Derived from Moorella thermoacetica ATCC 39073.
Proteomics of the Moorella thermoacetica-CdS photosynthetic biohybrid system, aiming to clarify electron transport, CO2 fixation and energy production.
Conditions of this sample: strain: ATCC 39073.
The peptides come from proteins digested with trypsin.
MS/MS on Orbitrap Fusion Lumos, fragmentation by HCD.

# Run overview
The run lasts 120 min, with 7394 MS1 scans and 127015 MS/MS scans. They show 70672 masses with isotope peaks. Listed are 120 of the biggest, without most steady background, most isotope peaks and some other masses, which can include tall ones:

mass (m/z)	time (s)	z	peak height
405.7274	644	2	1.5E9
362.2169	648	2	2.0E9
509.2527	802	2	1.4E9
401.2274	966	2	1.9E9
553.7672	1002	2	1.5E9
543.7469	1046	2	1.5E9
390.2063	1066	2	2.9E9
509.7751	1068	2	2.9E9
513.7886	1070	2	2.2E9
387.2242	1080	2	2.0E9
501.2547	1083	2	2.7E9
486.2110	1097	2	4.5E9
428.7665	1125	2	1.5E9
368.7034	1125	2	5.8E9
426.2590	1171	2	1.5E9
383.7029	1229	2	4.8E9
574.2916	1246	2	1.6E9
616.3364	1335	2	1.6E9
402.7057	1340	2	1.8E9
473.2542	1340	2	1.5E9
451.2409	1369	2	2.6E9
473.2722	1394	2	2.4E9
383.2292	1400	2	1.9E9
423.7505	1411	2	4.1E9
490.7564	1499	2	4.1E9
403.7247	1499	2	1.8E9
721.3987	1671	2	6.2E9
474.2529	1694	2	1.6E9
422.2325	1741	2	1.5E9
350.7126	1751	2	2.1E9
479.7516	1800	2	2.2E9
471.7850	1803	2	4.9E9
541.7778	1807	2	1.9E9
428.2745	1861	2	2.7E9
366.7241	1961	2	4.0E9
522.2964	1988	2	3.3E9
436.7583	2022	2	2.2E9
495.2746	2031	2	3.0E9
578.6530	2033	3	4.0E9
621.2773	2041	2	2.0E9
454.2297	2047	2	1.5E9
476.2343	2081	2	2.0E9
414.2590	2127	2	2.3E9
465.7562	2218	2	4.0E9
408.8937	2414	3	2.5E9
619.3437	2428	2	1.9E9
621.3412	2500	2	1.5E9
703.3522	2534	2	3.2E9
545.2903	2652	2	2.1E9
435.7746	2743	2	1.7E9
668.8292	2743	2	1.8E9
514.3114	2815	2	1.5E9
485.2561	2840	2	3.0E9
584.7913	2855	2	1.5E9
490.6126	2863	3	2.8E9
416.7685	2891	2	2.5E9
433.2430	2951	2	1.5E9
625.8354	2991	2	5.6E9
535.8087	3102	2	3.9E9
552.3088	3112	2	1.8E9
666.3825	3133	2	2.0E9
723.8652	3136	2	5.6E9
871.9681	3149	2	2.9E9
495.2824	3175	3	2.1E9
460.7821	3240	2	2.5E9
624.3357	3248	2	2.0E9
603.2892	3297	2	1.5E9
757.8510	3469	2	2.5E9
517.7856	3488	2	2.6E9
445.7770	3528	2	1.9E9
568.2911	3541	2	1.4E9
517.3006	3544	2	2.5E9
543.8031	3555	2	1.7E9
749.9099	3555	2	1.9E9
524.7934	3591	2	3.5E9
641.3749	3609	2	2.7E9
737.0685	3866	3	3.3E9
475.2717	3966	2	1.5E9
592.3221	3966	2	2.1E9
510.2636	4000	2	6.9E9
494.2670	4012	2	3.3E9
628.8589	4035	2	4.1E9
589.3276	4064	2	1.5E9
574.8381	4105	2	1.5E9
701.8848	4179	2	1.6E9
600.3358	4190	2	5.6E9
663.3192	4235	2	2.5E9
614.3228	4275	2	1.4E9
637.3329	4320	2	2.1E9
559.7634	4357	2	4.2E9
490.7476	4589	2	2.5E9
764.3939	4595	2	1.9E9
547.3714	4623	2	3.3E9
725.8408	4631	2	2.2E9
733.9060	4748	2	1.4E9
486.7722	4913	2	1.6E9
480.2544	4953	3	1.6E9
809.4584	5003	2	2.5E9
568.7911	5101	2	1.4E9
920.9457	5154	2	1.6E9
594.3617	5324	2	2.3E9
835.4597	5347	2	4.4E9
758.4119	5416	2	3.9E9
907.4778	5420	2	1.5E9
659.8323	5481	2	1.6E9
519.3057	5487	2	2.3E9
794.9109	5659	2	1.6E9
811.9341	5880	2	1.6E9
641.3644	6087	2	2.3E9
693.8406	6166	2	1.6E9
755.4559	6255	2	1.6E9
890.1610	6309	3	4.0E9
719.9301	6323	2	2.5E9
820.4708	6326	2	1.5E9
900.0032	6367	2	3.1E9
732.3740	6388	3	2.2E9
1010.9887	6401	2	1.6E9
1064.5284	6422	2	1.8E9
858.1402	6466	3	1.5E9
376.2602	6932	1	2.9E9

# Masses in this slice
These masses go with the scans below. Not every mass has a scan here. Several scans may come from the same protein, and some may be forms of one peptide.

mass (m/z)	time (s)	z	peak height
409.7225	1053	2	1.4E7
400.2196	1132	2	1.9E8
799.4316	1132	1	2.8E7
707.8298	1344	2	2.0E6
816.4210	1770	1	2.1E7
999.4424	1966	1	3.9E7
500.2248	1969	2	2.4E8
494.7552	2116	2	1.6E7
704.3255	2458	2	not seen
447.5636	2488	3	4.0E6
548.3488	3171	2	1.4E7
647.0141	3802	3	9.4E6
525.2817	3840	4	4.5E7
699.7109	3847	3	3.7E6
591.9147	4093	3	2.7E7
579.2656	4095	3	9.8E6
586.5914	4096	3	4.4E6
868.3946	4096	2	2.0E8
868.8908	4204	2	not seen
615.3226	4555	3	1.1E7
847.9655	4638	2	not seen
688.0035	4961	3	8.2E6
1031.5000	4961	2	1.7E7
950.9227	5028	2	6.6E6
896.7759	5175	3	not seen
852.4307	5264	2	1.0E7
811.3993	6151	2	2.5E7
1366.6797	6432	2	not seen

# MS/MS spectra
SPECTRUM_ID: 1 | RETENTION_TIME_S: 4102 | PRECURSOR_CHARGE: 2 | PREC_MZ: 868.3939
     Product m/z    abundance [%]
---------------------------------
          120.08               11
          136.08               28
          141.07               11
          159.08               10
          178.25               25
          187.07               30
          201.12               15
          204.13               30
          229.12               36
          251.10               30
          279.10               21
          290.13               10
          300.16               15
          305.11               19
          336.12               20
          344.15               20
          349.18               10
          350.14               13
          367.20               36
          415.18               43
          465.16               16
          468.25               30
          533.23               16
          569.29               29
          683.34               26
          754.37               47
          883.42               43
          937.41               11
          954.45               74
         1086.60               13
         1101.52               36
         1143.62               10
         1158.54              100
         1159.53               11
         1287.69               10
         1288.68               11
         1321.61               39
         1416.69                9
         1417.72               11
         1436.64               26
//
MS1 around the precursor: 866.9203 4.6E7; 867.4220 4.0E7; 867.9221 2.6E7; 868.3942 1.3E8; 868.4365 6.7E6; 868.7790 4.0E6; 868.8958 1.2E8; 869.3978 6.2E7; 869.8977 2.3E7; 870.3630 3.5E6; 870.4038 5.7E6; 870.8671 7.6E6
Fragment ions: 120.08 F immonium | 136.08 Y immonium | 159.08 a2+ | 187.07 b2+ | 201.12 internal DI-CO | 204.13 y2+ | 229.12 internal DI | 251.10 internal DY-CO | 279.10 internal DY | 300.16 b3+ | 336.12 internal DYG | 344.15 internal DID | 367.20 y3+ | 415.18 b4+ | 468.25 y4+ | 569.29 y5+ | 683.34 y6+ | 754.37 y7+ | 883.42 y8+ | 954.45 y9+ | 1101.52 y10+ | 1158.54 y11+ | 1321.61 y12+ | 1436.64 y13+
Candidates, best first:
#1 ADIDYGFAEANTTYGK, probability 99%
From: Small ribosomal subunit protein uS3 (rpsC, Q2RFQ3)

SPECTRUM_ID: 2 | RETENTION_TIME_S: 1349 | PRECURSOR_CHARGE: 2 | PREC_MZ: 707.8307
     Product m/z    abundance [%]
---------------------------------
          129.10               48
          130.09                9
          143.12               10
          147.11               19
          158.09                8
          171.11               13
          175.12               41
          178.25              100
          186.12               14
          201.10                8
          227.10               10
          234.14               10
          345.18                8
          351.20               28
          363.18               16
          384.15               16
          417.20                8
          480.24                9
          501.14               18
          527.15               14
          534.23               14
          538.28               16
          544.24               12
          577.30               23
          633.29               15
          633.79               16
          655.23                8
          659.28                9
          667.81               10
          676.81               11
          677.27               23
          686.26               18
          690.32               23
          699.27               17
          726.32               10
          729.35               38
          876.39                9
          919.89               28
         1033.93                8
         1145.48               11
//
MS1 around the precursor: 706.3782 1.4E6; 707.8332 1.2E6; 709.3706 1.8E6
Fragment ions: nothing assigned
Candidates, best first: unassigned

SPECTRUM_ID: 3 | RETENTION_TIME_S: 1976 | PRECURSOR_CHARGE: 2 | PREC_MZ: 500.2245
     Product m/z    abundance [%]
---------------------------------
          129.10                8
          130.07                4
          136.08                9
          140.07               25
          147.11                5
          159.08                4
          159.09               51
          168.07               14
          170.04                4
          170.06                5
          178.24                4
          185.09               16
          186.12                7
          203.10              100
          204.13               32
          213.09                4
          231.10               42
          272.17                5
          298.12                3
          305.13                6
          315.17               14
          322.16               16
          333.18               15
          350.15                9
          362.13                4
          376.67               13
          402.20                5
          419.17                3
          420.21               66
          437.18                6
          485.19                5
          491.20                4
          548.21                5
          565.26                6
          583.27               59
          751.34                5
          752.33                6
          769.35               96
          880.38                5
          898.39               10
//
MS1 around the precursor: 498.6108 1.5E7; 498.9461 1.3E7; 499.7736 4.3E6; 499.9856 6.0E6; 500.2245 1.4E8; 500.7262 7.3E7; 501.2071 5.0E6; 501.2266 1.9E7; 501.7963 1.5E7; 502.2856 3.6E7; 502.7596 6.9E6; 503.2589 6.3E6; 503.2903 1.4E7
Fragment ions: 129.10 y1-H2O+ | 136.08 Y immonium | 147.11 y1+ | 159.09 W immonium | 186.12 y2-H2O+ | 203.10 a2+ | 204.13 y2+ | 213.09 b2-H2O+ | 231.10 b2+ | 315.17 y3-H2O+ | 322.16 internal WY-CO | 333.18 y3+ | 350.15 internal WY | 376.67 y6-NH3++ | 402.20 y4-H2O+ | 419.17 internal WYS-H2O | 420.21 y4+ | 437.18 internal WYS | 565.26 y5-H2O+ | 583.27 y5+ | 751.34 y6-H2O+ | 752.33 y6-NH3+ | 769.35 y6+ | 880.38 y7-H2O+ | 898.39 y7+
Candidates, best first:
#1 TEWYSEGK, probability 99%
From: Small ribosomal subunit protein uS3 (rpsC, Q2RFQ3)

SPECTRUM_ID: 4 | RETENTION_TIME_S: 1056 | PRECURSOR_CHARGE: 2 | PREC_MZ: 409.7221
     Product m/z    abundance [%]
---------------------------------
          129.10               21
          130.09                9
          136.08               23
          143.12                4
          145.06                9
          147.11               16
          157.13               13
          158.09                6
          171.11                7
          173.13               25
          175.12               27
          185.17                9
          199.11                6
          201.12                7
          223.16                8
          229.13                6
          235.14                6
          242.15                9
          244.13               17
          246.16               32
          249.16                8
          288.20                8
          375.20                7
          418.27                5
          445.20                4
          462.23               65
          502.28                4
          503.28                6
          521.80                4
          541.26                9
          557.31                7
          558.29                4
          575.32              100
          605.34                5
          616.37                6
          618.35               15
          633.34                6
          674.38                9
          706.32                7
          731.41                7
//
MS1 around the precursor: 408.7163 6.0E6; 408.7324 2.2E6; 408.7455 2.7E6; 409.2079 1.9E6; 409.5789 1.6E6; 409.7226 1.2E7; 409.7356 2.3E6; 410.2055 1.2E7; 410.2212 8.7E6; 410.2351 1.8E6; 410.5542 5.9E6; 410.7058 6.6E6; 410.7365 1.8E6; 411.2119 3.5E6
Fragment ions: 145.06 b2+ | 158.09 y1-NH3+ | 173.13 internal LS-CO | 175.12 y1+ | 201.12 internal LS | 229.13 y2-NH3+ | 244.13 b3+ | 246.16 y2+ | 375.20 y3+ | 445.20 y4-NH3+ | 462.23 y4+ | 557.31 y5-H2O+ | 558.29 y5-NH3+ | 575.32 y5+ | 674.38 y6+ | 731.41 y7+
Candidates, best first:
#1 SGVLSEAR, probability 99%
From: Small ribosomal subunit protein bS21 (rpsU, Q2RKW9)

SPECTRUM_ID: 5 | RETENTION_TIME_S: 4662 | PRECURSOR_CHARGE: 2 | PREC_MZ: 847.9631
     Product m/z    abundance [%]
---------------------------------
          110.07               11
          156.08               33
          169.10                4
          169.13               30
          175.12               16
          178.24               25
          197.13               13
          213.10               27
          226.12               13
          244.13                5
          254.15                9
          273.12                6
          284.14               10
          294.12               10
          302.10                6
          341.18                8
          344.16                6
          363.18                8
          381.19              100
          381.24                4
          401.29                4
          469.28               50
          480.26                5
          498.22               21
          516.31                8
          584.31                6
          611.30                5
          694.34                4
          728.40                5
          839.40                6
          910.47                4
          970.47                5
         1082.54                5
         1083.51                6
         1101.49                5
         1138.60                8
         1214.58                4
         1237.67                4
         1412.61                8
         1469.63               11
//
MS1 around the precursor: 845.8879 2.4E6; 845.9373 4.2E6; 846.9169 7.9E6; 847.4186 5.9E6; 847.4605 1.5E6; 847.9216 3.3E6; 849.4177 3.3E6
Fragment ions: nothing assigned
Candidates, best first: not identified

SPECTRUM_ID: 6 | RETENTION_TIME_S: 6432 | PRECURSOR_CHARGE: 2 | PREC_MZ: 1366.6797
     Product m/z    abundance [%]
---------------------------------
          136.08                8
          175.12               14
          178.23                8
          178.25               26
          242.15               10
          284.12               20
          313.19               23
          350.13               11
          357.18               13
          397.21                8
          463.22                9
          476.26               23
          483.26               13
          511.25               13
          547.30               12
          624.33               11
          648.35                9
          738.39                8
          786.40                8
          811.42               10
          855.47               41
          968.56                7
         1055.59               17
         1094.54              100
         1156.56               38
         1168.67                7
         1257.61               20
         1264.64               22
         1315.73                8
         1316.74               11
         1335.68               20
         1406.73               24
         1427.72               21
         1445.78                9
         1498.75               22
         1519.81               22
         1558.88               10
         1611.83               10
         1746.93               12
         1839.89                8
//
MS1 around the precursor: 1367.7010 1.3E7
Fragment ions: 175.12 y1+ | 855.47 y8+ | 968.56 y9+ | 1055.59 y10+ | 1168.67 y11+ | 1315.73 y12+ | 1316.74 y12+ 13C
Candidates, best first:
#1 ASQEQVENSMALEFLSLPENVGLAR, probability 90%
From: Anti-sigma F factor (spoIIAB, Q2RID3)
Probably mixed in: YSSPGEIMQEIAGLTPSYAGITYER (2+), giving 1156.56 y10+ | 1257.61 y11+ | 1427.72 y13+ | 1498.75 y14+ | 1611.83 y15+

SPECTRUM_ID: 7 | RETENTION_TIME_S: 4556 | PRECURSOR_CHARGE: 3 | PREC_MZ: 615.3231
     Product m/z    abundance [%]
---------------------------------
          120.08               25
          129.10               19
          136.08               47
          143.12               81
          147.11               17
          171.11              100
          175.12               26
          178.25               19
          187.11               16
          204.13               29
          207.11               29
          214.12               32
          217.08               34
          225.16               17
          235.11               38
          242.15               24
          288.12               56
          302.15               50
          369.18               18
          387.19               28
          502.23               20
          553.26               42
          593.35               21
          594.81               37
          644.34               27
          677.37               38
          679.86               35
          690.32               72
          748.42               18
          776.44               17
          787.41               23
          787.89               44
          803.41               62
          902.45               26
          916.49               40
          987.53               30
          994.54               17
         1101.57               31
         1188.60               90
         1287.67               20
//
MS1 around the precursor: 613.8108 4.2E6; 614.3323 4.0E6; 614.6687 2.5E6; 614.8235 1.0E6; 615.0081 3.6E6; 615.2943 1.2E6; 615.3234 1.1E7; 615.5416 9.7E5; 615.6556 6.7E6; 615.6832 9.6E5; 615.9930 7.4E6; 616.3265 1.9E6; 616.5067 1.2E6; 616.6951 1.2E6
Fragment ions: 129.10 y1-H2O+ | 136.08 Y immonium | 143.12 a2+ | 147.11 y1+ | 171.11 b2+ | 187.11 y2-NH3+ | 204.13 y2+ | 217.08 internal SE | 288.12 internal SEA | 387.19 internal AVSE | 553.26 y5+ | 594.81 y11++ | 644.34 y12++ | 679.86 y13++ | 690.32 y6+ | 787.89 y15++ | 803.41 y7+ | 916.49 y8+ | 987.53 y9+ | 1101.57 y10+ | 1188.60 y11+ | 1287.67 y12+
Candidates, best first:
#1 VAVSEAVSNAIIHGYEGK, probability 99%
From: Anti-sigma F factor (spoIIAB, Q2RID3)

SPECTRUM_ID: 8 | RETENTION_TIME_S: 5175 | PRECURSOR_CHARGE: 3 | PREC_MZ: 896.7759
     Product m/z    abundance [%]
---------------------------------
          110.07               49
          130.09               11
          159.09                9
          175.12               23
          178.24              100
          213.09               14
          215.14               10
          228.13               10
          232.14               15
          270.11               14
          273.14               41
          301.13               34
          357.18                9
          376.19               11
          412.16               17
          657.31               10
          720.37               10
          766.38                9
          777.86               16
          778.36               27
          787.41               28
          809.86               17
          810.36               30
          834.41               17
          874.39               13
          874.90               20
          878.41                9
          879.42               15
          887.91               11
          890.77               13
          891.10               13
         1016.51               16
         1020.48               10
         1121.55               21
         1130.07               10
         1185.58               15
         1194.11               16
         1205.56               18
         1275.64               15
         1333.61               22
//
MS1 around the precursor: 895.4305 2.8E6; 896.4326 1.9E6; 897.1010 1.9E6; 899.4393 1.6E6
Fragment ions: nothing assigned
Candidates, best first: no reliable match

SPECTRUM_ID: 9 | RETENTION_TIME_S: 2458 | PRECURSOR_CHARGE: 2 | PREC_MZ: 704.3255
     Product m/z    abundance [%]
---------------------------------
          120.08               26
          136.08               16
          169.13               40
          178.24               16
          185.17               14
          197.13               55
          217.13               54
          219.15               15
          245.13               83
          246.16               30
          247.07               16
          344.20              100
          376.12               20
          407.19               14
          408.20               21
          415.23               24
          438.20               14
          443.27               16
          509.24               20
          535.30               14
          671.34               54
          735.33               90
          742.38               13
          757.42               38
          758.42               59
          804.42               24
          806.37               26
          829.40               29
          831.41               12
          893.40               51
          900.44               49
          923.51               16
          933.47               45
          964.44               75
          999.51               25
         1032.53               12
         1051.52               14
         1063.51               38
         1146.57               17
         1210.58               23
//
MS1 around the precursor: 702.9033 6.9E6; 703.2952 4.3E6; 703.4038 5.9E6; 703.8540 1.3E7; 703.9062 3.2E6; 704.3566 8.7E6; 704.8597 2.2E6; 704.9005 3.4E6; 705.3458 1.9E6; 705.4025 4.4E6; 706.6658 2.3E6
Fragment ions: 247.07 b2+ | 376.12 b3+ | 804.42 y7+ | 933.47 y8+ | 1032.53 y9+
Candidates, best first:
#1 MDEVEVTSEVNR, probability 85%
From: Anti-sigma F factor (spoIIAB, Q2RID3)

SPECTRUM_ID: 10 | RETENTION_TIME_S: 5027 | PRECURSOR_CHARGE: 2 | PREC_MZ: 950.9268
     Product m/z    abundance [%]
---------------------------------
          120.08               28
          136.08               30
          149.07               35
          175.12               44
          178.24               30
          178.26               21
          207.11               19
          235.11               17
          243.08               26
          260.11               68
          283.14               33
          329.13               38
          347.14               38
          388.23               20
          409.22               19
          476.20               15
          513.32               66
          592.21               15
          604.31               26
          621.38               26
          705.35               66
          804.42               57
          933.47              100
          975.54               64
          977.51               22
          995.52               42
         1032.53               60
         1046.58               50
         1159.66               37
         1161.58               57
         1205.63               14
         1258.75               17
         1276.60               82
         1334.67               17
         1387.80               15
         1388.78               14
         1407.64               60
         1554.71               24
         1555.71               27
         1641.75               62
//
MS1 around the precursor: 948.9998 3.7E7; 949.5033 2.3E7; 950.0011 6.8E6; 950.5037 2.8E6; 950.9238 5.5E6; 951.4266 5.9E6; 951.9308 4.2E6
Relative to scan 9, the neutral mass is about 493.20 Da heavier. Shared peaks include that scan's y7+, y8+ and y9+.
Fragment ions: 120.08 F immonium | 175.12 y1+ | 207.11 internal SF-CO | 235.11 internal SF | 243.08 b2-NH3+ | 260.11 b2+ | 329.13 b3-H2O+ | 347.14 b3+ | 388.23 y3+ | 476.20 b4-H2O+ | 604.31 y5+ | 705.35 y6+ | 804.42 y7+ | 933.47 y8+ | 1032.53 y9+ | 1161.58 y10+ | 1276.60 y11+ | 1407.64 y12+ | 1554.71 y13+ | 1555.71 y13+ 13C | 1641.75 y14+
Candidates, best first:
#1 MQSFMDEVEVTSEVNR, probability 99%
From: Anti-sigma F factor (spoIIAB, Q2RID3)

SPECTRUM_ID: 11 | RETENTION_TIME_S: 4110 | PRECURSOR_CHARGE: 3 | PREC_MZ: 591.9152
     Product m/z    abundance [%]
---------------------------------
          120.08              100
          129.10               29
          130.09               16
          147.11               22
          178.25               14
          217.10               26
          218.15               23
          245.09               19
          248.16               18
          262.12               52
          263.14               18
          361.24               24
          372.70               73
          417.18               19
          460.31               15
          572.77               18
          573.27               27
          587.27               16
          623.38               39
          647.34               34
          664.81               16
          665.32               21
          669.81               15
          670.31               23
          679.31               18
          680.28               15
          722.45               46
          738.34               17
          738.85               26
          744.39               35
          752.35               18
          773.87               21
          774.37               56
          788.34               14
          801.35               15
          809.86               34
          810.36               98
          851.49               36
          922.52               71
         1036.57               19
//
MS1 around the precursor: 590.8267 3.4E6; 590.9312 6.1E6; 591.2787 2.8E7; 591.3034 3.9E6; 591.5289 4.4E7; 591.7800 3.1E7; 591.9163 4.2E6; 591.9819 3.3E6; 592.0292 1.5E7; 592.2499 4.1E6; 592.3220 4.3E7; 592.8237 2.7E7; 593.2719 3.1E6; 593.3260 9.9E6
Fragment ions: 120.08 F immonium | 129.10 y1-H2O+ | 130.09 y1-NH3+ | 147.11 y1+ | 665.32 y6-H2O+ | 680.28 y12++
Candidates, best first:
#1 ADIDYGFAEANTTYGK plus a calcium ion in place of two protons (+37.947 Da), site not determined, probability 40%
From: Small ribosomal subunit protein uS3 (rpsC, Q2RFQ3), if the peptide is right

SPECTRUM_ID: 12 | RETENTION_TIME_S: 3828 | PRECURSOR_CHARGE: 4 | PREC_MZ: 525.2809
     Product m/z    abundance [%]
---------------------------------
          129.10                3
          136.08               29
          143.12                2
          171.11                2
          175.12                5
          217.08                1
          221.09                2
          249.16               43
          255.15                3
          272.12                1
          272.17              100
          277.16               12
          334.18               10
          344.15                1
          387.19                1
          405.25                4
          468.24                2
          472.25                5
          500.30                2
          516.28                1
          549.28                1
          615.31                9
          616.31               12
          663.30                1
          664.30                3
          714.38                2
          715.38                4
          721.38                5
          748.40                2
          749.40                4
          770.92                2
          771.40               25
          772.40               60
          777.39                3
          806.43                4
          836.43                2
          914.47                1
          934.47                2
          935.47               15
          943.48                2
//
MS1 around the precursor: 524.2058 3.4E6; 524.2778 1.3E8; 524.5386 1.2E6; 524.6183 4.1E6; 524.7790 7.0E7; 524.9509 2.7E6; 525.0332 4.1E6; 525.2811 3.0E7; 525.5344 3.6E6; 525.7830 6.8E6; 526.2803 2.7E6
Fragment ions: 136.08 Y immonium | 143.12 a2+ | 171.11 b2+ | 175.12 y1+ | 217.08 internal SE | 221.09 internal GY | 255.15 y2-NH3+ | 272.17 y2+ | 472.25 y8++ | 721.38 y13++ | 749.40 y6+ | 770.92 y14++ | 806.43 y7+ | 914.47 y17++ | 943.48 y8+
Candidates, best first:
#1 VAVSEAVSNAIIHGYEGKPR picked at isotope +1, probability 85%
From: Anti-sigma F factor (spoIIAB, Q2RID3)

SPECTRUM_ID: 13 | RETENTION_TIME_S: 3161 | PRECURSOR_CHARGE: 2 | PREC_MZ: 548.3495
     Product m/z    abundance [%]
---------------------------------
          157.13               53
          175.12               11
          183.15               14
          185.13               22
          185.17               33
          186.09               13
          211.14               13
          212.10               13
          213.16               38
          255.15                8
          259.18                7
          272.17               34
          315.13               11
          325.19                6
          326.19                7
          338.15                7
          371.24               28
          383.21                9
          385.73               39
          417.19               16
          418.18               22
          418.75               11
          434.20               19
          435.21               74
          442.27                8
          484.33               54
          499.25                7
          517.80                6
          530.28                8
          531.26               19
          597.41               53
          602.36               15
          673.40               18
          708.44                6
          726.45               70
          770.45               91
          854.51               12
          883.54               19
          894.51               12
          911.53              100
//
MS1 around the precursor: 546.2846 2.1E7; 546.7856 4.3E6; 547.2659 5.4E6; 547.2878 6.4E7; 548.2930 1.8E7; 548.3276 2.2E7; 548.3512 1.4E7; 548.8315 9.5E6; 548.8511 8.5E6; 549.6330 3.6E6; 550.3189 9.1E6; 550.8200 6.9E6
Fragment ions: 175.12 y1+ | 185.17 a2+ | 213.16 b2+ | 385.73 y8++ | 442.27 y9++ | 602.36 y6+ | 673.40 y7+ | 770.45 y8+ | 883.54 y9+
Candidates, best first:
#1 VILPAASVVAR, probability 99%
From: Transport permease protein (Moth_0660, Q2RKQ2)
Probably mixed in: ALGQEIIVPR (2+), giving 185.13 b2+ | 272.17 y2+ | 371.24 y3+ | 484.33 y4+ | 499.25 b5+ | 597.41 y5+ | 726.45 y6+ | 854.51 y7+ | 911.53 y8+

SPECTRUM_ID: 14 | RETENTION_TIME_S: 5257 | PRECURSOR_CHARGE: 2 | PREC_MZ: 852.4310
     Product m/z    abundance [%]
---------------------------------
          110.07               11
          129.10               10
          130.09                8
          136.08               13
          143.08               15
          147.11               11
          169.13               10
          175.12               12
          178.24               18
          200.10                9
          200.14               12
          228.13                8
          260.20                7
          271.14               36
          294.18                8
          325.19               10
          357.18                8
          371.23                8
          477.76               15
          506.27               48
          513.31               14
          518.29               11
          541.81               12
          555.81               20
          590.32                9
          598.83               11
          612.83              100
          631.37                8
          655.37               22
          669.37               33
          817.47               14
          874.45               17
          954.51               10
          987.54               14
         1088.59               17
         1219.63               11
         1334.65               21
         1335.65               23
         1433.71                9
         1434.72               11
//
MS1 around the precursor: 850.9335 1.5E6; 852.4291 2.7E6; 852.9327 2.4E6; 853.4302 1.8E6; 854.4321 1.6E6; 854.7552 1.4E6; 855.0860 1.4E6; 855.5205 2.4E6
Fragment ions: 129.10 y1-H2O+ | 130.09 y1-NH3+ | 143.08 b2+ | 147.11 y1+ | 260.20 y2+ | 271.14 b3+ | 357.18 internal LNE | 371.23 y3-H2O+ | 518.29 y4+ | 631.37 y5+ | 874.45 y7+ | 987.54 y8+ | 1088.59 y9+ | 1219.63 y10+ | 1334.65 y11+ | 1335.65 y11+ 13C | 1433.71 y12+ | 1434.72 y12+ 13C
Candidates, best first:
#1 AAQVDMTLNELEEIK, probability 99%
From: Anti-sigma F factor (spoIIAB, Q2RID3)

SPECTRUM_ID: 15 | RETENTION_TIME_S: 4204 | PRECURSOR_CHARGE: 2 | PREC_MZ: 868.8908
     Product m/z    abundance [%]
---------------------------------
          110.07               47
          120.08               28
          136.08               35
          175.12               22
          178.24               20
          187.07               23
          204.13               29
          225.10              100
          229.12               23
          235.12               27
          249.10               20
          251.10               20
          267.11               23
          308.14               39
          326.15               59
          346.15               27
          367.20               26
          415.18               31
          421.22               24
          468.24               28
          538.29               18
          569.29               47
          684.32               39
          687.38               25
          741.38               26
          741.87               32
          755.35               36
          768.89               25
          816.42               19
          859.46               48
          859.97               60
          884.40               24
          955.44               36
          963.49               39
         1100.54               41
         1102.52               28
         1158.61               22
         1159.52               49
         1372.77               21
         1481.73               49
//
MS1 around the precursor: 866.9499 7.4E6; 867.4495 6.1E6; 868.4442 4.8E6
Relative to scan 1, this peptide measures about 0.99 Da heavier. The peaks in common include scan 1's b2+, b4+, y2+, y3+, y4+ and y5+. Moved by the same mass: scan 1's y6+ to 684.32, y7+ to 755.35, y8+ to 884.40, y9+ to 955.44, y11+ to 1159.52.
Fragment ions: 120.08 F immonium | 136.08 Y immonium | 187.07 b2+ | 204.13 y2+ | 367.20 y3+ | 415.18 b4+ | 468.24 y4+ | 569.29 y5+ | 684.32 y6+ | 755.35 y7+ | 884.40 y8+ | 955.44 y9+ | 1159.52 y11+
Candidates, best first:
#1 ADIDYGFAEAN(deam)TTYGK, probability 99%
From: Small ribosomal subunit protein uS3 (rpsC, Q2RFQ3)

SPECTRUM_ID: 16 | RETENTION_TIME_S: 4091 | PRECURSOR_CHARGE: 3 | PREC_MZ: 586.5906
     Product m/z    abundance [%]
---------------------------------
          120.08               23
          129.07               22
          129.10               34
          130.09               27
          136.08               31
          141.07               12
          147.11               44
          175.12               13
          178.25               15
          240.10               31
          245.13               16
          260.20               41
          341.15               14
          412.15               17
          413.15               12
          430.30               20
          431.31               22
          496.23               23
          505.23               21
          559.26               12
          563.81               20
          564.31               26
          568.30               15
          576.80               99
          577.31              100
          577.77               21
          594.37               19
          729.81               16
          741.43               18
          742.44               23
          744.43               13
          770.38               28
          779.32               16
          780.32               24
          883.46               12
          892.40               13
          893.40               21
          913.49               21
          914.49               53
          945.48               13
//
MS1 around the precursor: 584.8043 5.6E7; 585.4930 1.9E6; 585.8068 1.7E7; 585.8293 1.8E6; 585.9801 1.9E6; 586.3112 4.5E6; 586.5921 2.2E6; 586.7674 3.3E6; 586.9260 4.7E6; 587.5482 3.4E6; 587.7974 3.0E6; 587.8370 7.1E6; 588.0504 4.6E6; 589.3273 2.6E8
Fragment ions: 120.08 F immonium | 129.10 y1-H2O+ | 130.09 y1-NH3+ | 136.08 Y immonium | 147.11 y1+ | 729.81 y13++
Candidates, best first:
#1 ADIDYGFAEANTTYGK with a sodium ion in place of a proton (+21.982 Da); the site is not settled, probability 35%
From: Small ribosomal subunit protein uS3 (rpsC, Q2RFQ3), if the peptide is right

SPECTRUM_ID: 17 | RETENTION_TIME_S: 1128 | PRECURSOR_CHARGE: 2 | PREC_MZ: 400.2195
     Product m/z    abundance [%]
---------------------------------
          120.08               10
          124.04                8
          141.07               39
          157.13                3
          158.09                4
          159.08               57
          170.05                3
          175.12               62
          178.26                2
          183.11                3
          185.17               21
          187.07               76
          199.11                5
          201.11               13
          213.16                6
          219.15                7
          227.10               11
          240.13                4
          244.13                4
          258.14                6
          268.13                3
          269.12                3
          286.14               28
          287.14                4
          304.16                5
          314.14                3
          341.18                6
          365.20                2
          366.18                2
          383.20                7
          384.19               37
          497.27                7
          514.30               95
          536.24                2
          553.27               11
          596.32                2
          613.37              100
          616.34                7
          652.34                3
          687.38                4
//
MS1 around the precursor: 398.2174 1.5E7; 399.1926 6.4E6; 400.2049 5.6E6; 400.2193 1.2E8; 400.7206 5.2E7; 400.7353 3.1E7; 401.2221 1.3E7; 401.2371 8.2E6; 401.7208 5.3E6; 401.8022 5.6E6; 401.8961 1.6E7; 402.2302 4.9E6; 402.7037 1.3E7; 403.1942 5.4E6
Fragment ions: 158.09 y1-NH3+ | 159.08 a2+ | 175.12 y1+ | 185.17 internal VL-CO | 187.07 b2+ | 199.11 internal PE-CO | 213.16 internal VL | 227.10 internal PE | 258.14 a3+ | 268.13 b3-H2O+ | 286.14 b3+ | 287.14 y2-NH3+ | 304.16 y2+ | 383.20 y3-H2O+ | 384.19 y3-NH3+ | 497.27 y4-NH3+ | 514.30 y4+ | 613.37 y5+
Candidates, best first:
#1 GEVLPER, probability 80%
From: Small ribosomal subunit protein uS3 (rpsC, Q2RFQ3), if the peptide is right

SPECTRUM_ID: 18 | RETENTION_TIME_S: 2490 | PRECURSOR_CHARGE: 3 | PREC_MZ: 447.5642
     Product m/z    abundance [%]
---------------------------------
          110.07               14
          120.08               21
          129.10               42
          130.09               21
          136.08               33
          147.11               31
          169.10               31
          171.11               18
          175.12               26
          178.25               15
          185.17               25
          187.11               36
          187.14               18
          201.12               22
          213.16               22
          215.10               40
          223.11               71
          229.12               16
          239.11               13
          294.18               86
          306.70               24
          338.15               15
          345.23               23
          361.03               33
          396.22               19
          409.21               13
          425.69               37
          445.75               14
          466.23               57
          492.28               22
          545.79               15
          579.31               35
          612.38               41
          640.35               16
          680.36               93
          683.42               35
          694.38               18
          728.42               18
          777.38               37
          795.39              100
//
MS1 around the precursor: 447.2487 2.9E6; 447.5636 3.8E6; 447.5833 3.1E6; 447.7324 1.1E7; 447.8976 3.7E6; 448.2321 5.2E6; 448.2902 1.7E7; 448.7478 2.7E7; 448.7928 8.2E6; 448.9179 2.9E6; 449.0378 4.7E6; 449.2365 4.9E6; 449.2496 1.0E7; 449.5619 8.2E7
Fragment ions: 110.07 H immonium | 129.10 y1-H2O+ | 130.09 y1-NH3+ | 136.08 Y immonium | 147.11 y1+ | 223.11 a2+ | 445.75 y7++ | 545.79 y9++ | 640.35 y5+
Candidates, best first:
#1 SYAEHLWGLHK, probability 90%
From: Transcriptional regulator, AbrB family (Moth_0686, Q2RKN3)
Probably mixed in: VDTLGDFK (2+), giving 215.10 b2+ | 294.18 y2+ | 409.21 y3+ | 466.23 y4+ | 579.31 y5+ | 680.36 y6+ | 795.39 y7+

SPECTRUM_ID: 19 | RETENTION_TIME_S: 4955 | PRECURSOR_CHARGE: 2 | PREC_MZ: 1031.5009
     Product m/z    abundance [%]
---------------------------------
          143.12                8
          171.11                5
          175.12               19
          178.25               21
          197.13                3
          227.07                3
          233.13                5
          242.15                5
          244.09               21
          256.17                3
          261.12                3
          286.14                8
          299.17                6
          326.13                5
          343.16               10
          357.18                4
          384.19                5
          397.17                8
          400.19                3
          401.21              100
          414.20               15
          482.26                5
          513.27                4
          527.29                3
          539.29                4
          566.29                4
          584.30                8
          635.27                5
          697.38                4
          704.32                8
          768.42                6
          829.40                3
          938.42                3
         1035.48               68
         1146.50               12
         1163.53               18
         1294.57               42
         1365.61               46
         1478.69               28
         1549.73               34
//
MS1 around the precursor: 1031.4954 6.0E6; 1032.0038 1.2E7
Fragment ions: 143.12 a2+ | 171.11 b2+ | 175.12 y1+ | 242.15 internal IQ | 244.09 internal QD | 256.17 internal ALA | 286.14 internal DVA | 299.17 b3+ | 343.16 internal QDV | 357.18 internal IQD | 384.19 y3-NH3+ | 397.17 b4-NH3+ | 401.21 y3+ | 414.20 b4+ | 513.27 b5+ | 566.29 b6-H2O+ | 584.30 b6+ | 635.27 internal PAYSTD | 697.38 b7+ | 704.32 y6+ | 768.42 b8+ | 938.42 y8+ | 1035.48 y9+ | 1146.50 y10-NH3+ | 1163.53 y10+ | 1294.57 y11+ | 1365.61 y12+ | 1478.69 y13+ | 1549.73 y14+
Candidates, best first:
#1 GIQDVALAMQPAYSTDPER, probability 99%
From: Anti-sigma F factor (spoIIAB, Q2RID3)

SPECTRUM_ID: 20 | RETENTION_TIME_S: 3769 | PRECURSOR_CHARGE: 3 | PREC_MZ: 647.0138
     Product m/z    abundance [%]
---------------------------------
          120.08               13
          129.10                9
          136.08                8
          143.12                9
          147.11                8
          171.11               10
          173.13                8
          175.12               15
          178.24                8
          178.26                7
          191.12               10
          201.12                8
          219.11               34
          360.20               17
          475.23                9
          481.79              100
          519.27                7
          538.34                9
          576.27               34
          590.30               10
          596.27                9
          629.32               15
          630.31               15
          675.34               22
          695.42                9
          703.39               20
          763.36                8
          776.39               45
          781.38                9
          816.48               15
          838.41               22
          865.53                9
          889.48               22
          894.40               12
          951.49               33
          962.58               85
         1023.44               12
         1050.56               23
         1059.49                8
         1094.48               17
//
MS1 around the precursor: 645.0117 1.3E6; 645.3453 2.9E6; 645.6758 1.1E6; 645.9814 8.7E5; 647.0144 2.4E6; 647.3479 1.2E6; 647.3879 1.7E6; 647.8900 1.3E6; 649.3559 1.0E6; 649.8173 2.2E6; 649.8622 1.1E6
Fragment ions: 173.13 a2+ | 175.12 y1+ | 201.12 b2+ | 360.20 y3+ | 475.23 y4+ | 576.27 y5+ | 675.34 y6+ | 776.39 y7+ | 838.41 b9+ | 889.48 y8+ | 951.49 b10+ | 1050.56 b11+
Candidates, best first:
#1 VTAEHTAAGLVITVTDQGR, probability 99%
From: Anti-sigma F factor (spoIIAB, Q2RID3)

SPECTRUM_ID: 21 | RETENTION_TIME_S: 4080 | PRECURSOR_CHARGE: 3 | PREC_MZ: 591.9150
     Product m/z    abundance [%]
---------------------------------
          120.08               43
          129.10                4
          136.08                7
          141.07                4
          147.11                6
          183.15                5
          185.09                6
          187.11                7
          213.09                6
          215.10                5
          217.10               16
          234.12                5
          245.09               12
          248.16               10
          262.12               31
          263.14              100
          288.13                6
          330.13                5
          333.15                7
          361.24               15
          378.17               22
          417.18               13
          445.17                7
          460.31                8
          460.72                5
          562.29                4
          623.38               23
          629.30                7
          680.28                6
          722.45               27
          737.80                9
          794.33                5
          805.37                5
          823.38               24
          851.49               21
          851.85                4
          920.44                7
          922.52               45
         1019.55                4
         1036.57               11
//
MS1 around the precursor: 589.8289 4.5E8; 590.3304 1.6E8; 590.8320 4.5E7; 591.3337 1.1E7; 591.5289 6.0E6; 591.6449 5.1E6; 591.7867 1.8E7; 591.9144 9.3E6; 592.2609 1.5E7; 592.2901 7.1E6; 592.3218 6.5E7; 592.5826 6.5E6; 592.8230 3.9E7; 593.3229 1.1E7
Fragment ions: 120.08 F immonium | 129.10 y1-H2O+ | 136.08 Y immonium | 147.11 y1+ | 187.11 y2-NH3+ | 680.28 y12++ | 737.80 y13++ | 794.33 y14++ | 851.85 y15++
Candidates, best first:
#1 ADIDYGFAEANTTYGK + a calcium ion in place of two protons (+37.947 Da) (site open), probability 40%
From: Small ribosomal subunit protein uS3 (rpsC, Q2RFQ3), if the peptide is right

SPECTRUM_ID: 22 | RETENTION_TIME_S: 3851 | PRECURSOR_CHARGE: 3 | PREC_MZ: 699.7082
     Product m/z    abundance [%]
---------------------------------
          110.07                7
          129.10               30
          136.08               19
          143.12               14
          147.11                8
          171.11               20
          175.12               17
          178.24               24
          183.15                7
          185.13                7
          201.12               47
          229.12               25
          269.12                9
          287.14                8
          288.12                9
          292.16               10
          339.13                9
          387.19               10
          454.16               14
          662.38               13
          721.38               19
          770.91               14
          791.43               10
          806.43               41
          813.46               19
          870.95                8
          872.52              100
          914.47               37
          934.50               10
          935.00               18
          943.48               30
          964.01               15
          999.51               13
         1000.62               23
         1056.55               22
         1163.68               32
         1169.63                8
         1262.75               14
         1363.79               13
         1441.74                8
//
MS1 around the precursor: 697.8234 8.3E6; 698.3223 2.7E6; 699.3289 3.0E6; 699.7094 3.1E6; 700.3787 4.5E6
Against scan 7, the neutral mass is about 253.16 Da heavier. The peaks in common include scan 7's b2+. Shifted by that mass: that scan's y5+ to 806.43 (y7+ here), y6+ to 943.48 (y8+ here), y7+ to 1056.55 (y9+ here), y8+ to 1169.63 (y10+ here), y11+ to 1441.74 (y13+ here).
Fragment ions: 110.07 H immonium | 136.08 Y immonium | 143.12 a2+ | 171.11 b2+ | 175.12 y1+ | 288.12 internal SEA | 387.19 internal AVSE | 721.38 y13++ | 770.91 y14++ | 806.43 y7+ | 870.95 y16++ | 914.47 y17++ | 943.48 y8+ | 964.01 y18++ | 999.51 y19++ | 1056.55 y9+ | 1169.63 y10+ | 1441.74 y13+
Candidates, best first:
#1 VAVSEAVSNAIIHGYEGKPR, probability 99%
From: Anti-sigma F factor (spoIIAB, Q2RID3)

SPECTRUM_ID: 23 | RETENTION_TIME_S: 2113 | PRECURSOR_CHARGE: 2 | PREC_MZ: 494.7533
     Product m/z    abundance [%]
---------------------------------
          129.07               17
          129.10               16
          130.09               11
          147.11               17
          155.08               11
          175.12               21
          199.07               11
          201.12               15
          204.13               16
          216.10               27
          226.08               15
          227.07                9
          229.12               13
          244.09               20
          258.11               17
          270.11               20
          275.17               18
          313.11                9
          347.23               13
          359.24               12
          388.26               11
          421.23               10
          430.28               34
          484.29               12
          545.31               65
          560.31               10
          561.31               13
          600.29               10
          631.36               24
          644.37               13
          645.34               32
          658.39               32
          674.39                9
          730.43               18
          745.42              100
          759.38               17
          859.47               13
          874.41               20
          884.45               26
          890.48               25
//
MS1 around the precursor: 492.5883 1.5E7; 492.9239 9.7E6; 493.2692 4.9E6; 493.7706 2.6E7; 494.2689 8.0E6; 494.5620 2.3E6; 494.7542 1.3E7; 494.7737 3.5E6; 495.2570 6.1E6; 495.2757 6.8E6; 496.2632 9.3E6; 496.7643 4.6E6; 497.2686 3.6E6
Fragment ions: 175.12 y1+ | 201.12 internal SL | 216.10 a2+ | 226.08 b2-H2O+ | 227.07 b2-NH3+ | 229.12 internal LD | 244.09 b2+ | 258.11 internal DAA | 313.11 b3-H2O+ | 359.24 y3+ | 430.28 y4+ | 545.31 y5+ | 658.39 y6+ | 745.42 y7+
Candidates, best first:
#1 NESLDAALR, probability 90%
From: Small ribosomal subunit protein bS21 (rpsU, Q2RKW9)

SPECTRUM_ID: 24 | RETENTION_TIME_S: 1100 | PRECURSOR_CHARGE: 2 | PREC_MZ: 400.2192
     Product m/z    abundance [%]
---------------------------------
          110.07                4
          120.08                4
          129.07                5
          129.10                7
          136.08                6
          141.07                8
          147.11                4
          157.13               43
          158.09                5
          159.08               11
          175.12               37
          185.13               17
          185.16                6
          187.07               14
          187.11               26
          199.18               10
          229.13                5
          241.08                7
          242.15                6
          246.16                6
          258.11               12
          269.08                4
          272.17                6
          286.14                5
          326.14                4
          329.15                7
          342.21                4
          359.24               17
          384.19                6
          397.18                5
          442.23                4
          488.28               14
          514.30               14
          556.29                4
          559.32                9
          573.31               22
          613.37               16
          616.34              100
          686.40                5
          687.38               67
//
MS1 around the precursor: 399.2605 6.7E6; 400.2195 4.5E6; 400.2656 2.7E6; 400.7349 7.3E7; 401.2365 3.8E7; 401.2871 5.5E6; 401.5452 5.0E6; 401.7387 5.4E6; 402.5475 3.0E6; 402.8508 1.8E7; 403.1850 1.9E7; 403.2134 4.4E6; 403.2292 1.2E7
Fragment ions: 158.09 y1-NH3+ | 159.08 a2+ | 175.12 y1+ | 187.07 b2+ | 286.14 b3+ | 384.19 y3-NH3+ | 514.30 y4+ | 613.37 y5+
Candidates, best first:
#1 GEVLPER, probability 90%
From: Small ribosomal subunit protein uS3 (rpsC, Q2RFQ3)
Probably mixed in: LAGAEIAR (2+), giving 185.13 b2+ | 242.15 b3+ | 246.16 y2+ | 359.24 y3+ | 442.23 b5+ | 488.28 y4+ | 559.32 y5+ | 616.34 y6+ | 687.38 y7+

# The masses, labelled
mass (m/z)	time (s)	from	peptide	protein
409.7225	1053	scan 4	SGVLSEAR	rpsU
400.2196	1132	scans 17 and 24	GEVLPER	rpsC
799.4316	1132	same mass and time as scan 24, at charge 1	GEVLPER	rpsC
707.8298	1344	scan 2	unassigned	-
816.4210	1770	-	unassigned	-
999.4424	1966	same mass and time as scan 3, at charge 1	TEWYSEGK	rpsC
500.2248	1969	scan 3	TEWYSEGK	rpsC
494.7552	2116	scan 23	NESLDAALR	rpsU
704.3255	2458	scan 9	MDEVEVTSEVNR	spoIIAB
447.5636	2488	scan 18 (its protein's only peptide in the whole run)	SYAEHLWGLHK	Transcriptional regulator, AbrB family (Q2RKN3) (rests on one peptide)
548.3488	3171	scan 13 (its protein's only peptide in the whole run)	VILPAASVVAR	Transport permease protein (Q2RKQ2) (rests on one peptide)
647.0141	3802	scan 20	VTAEHTAAGLVITVTDQGR	spoIIAB
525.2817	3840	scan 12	VAVSEAVSNAIIHGYEGKPR picked at isotope +1	spoIIAB
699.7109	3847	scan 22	VAVSEAVSNAIIHGYEGKPR	spoIIAB
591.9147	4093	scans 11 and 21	ADIDYGFAEANTTYGK + a calcium ion in place of two protons (+37.947 Da) (site open) (only a guess)	rpsC, if the peptide is right
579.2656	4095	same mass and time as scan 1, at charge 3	ADIDYGFAEANTTYGK	rpsC
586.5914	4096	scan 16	ADIDYGFAEANTTYGK and a sodium ion in place of a proton (+21.982 Da), position not fixed by the fragments (only a guess)	rpsC, if the peptide is right
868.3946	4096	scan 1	ADIDYGFAEANTTYGK	rpsC
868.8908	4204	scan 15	ADIDYGFAEAN(deam)TTYGK	rpsC
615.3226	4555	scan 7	VAVSEAVSNAIIHGYEGK	spoIIAB
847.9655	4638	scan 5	unassigned	-
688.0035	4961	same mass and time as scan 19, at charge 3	GIQDVALAMQPAYSTDPER	spoIIAB
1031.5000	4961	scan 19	GIQDVALAMQPAYSTDPER	spoIIAB
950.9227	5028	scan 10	MQSFMDEVEVTSEVNR	spoIIAB
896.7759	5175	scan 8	unassigned	-
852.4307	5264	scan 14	AAQVDMTLNELEEIK	spoIIAB
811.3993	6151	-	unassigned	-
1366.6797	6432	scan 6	ASQEQVENSMALEFLSLPENVGLAR	spoIIAB

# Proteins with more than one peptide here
- Scans 1, 3, 15 and 24: 3 peptides of Small ribosomal subunit protein uS3 (rpsC, Q2RFQ3). These scans cover residues 164-171, 179-194 and 204-210 of its 219 residues. Scans 11, 16, 17 and 21 may belong here too.
- Scans 4 and 23: 2 peptides of Small ribosomal subunit protein bS21 (rpsU, Q2RKW9). These scans cover residues 9-17 and 26-33 of its 58 residues.
- Scans 6, 7, 9, 10, 12, 14, 19, 20 and 22: 8 peptides of Anti-sigma F factor (spoIIAB, Q2RID3). These scans cover residues 2-26, 33-67, 72-109 and 117-132 of its 148 residues.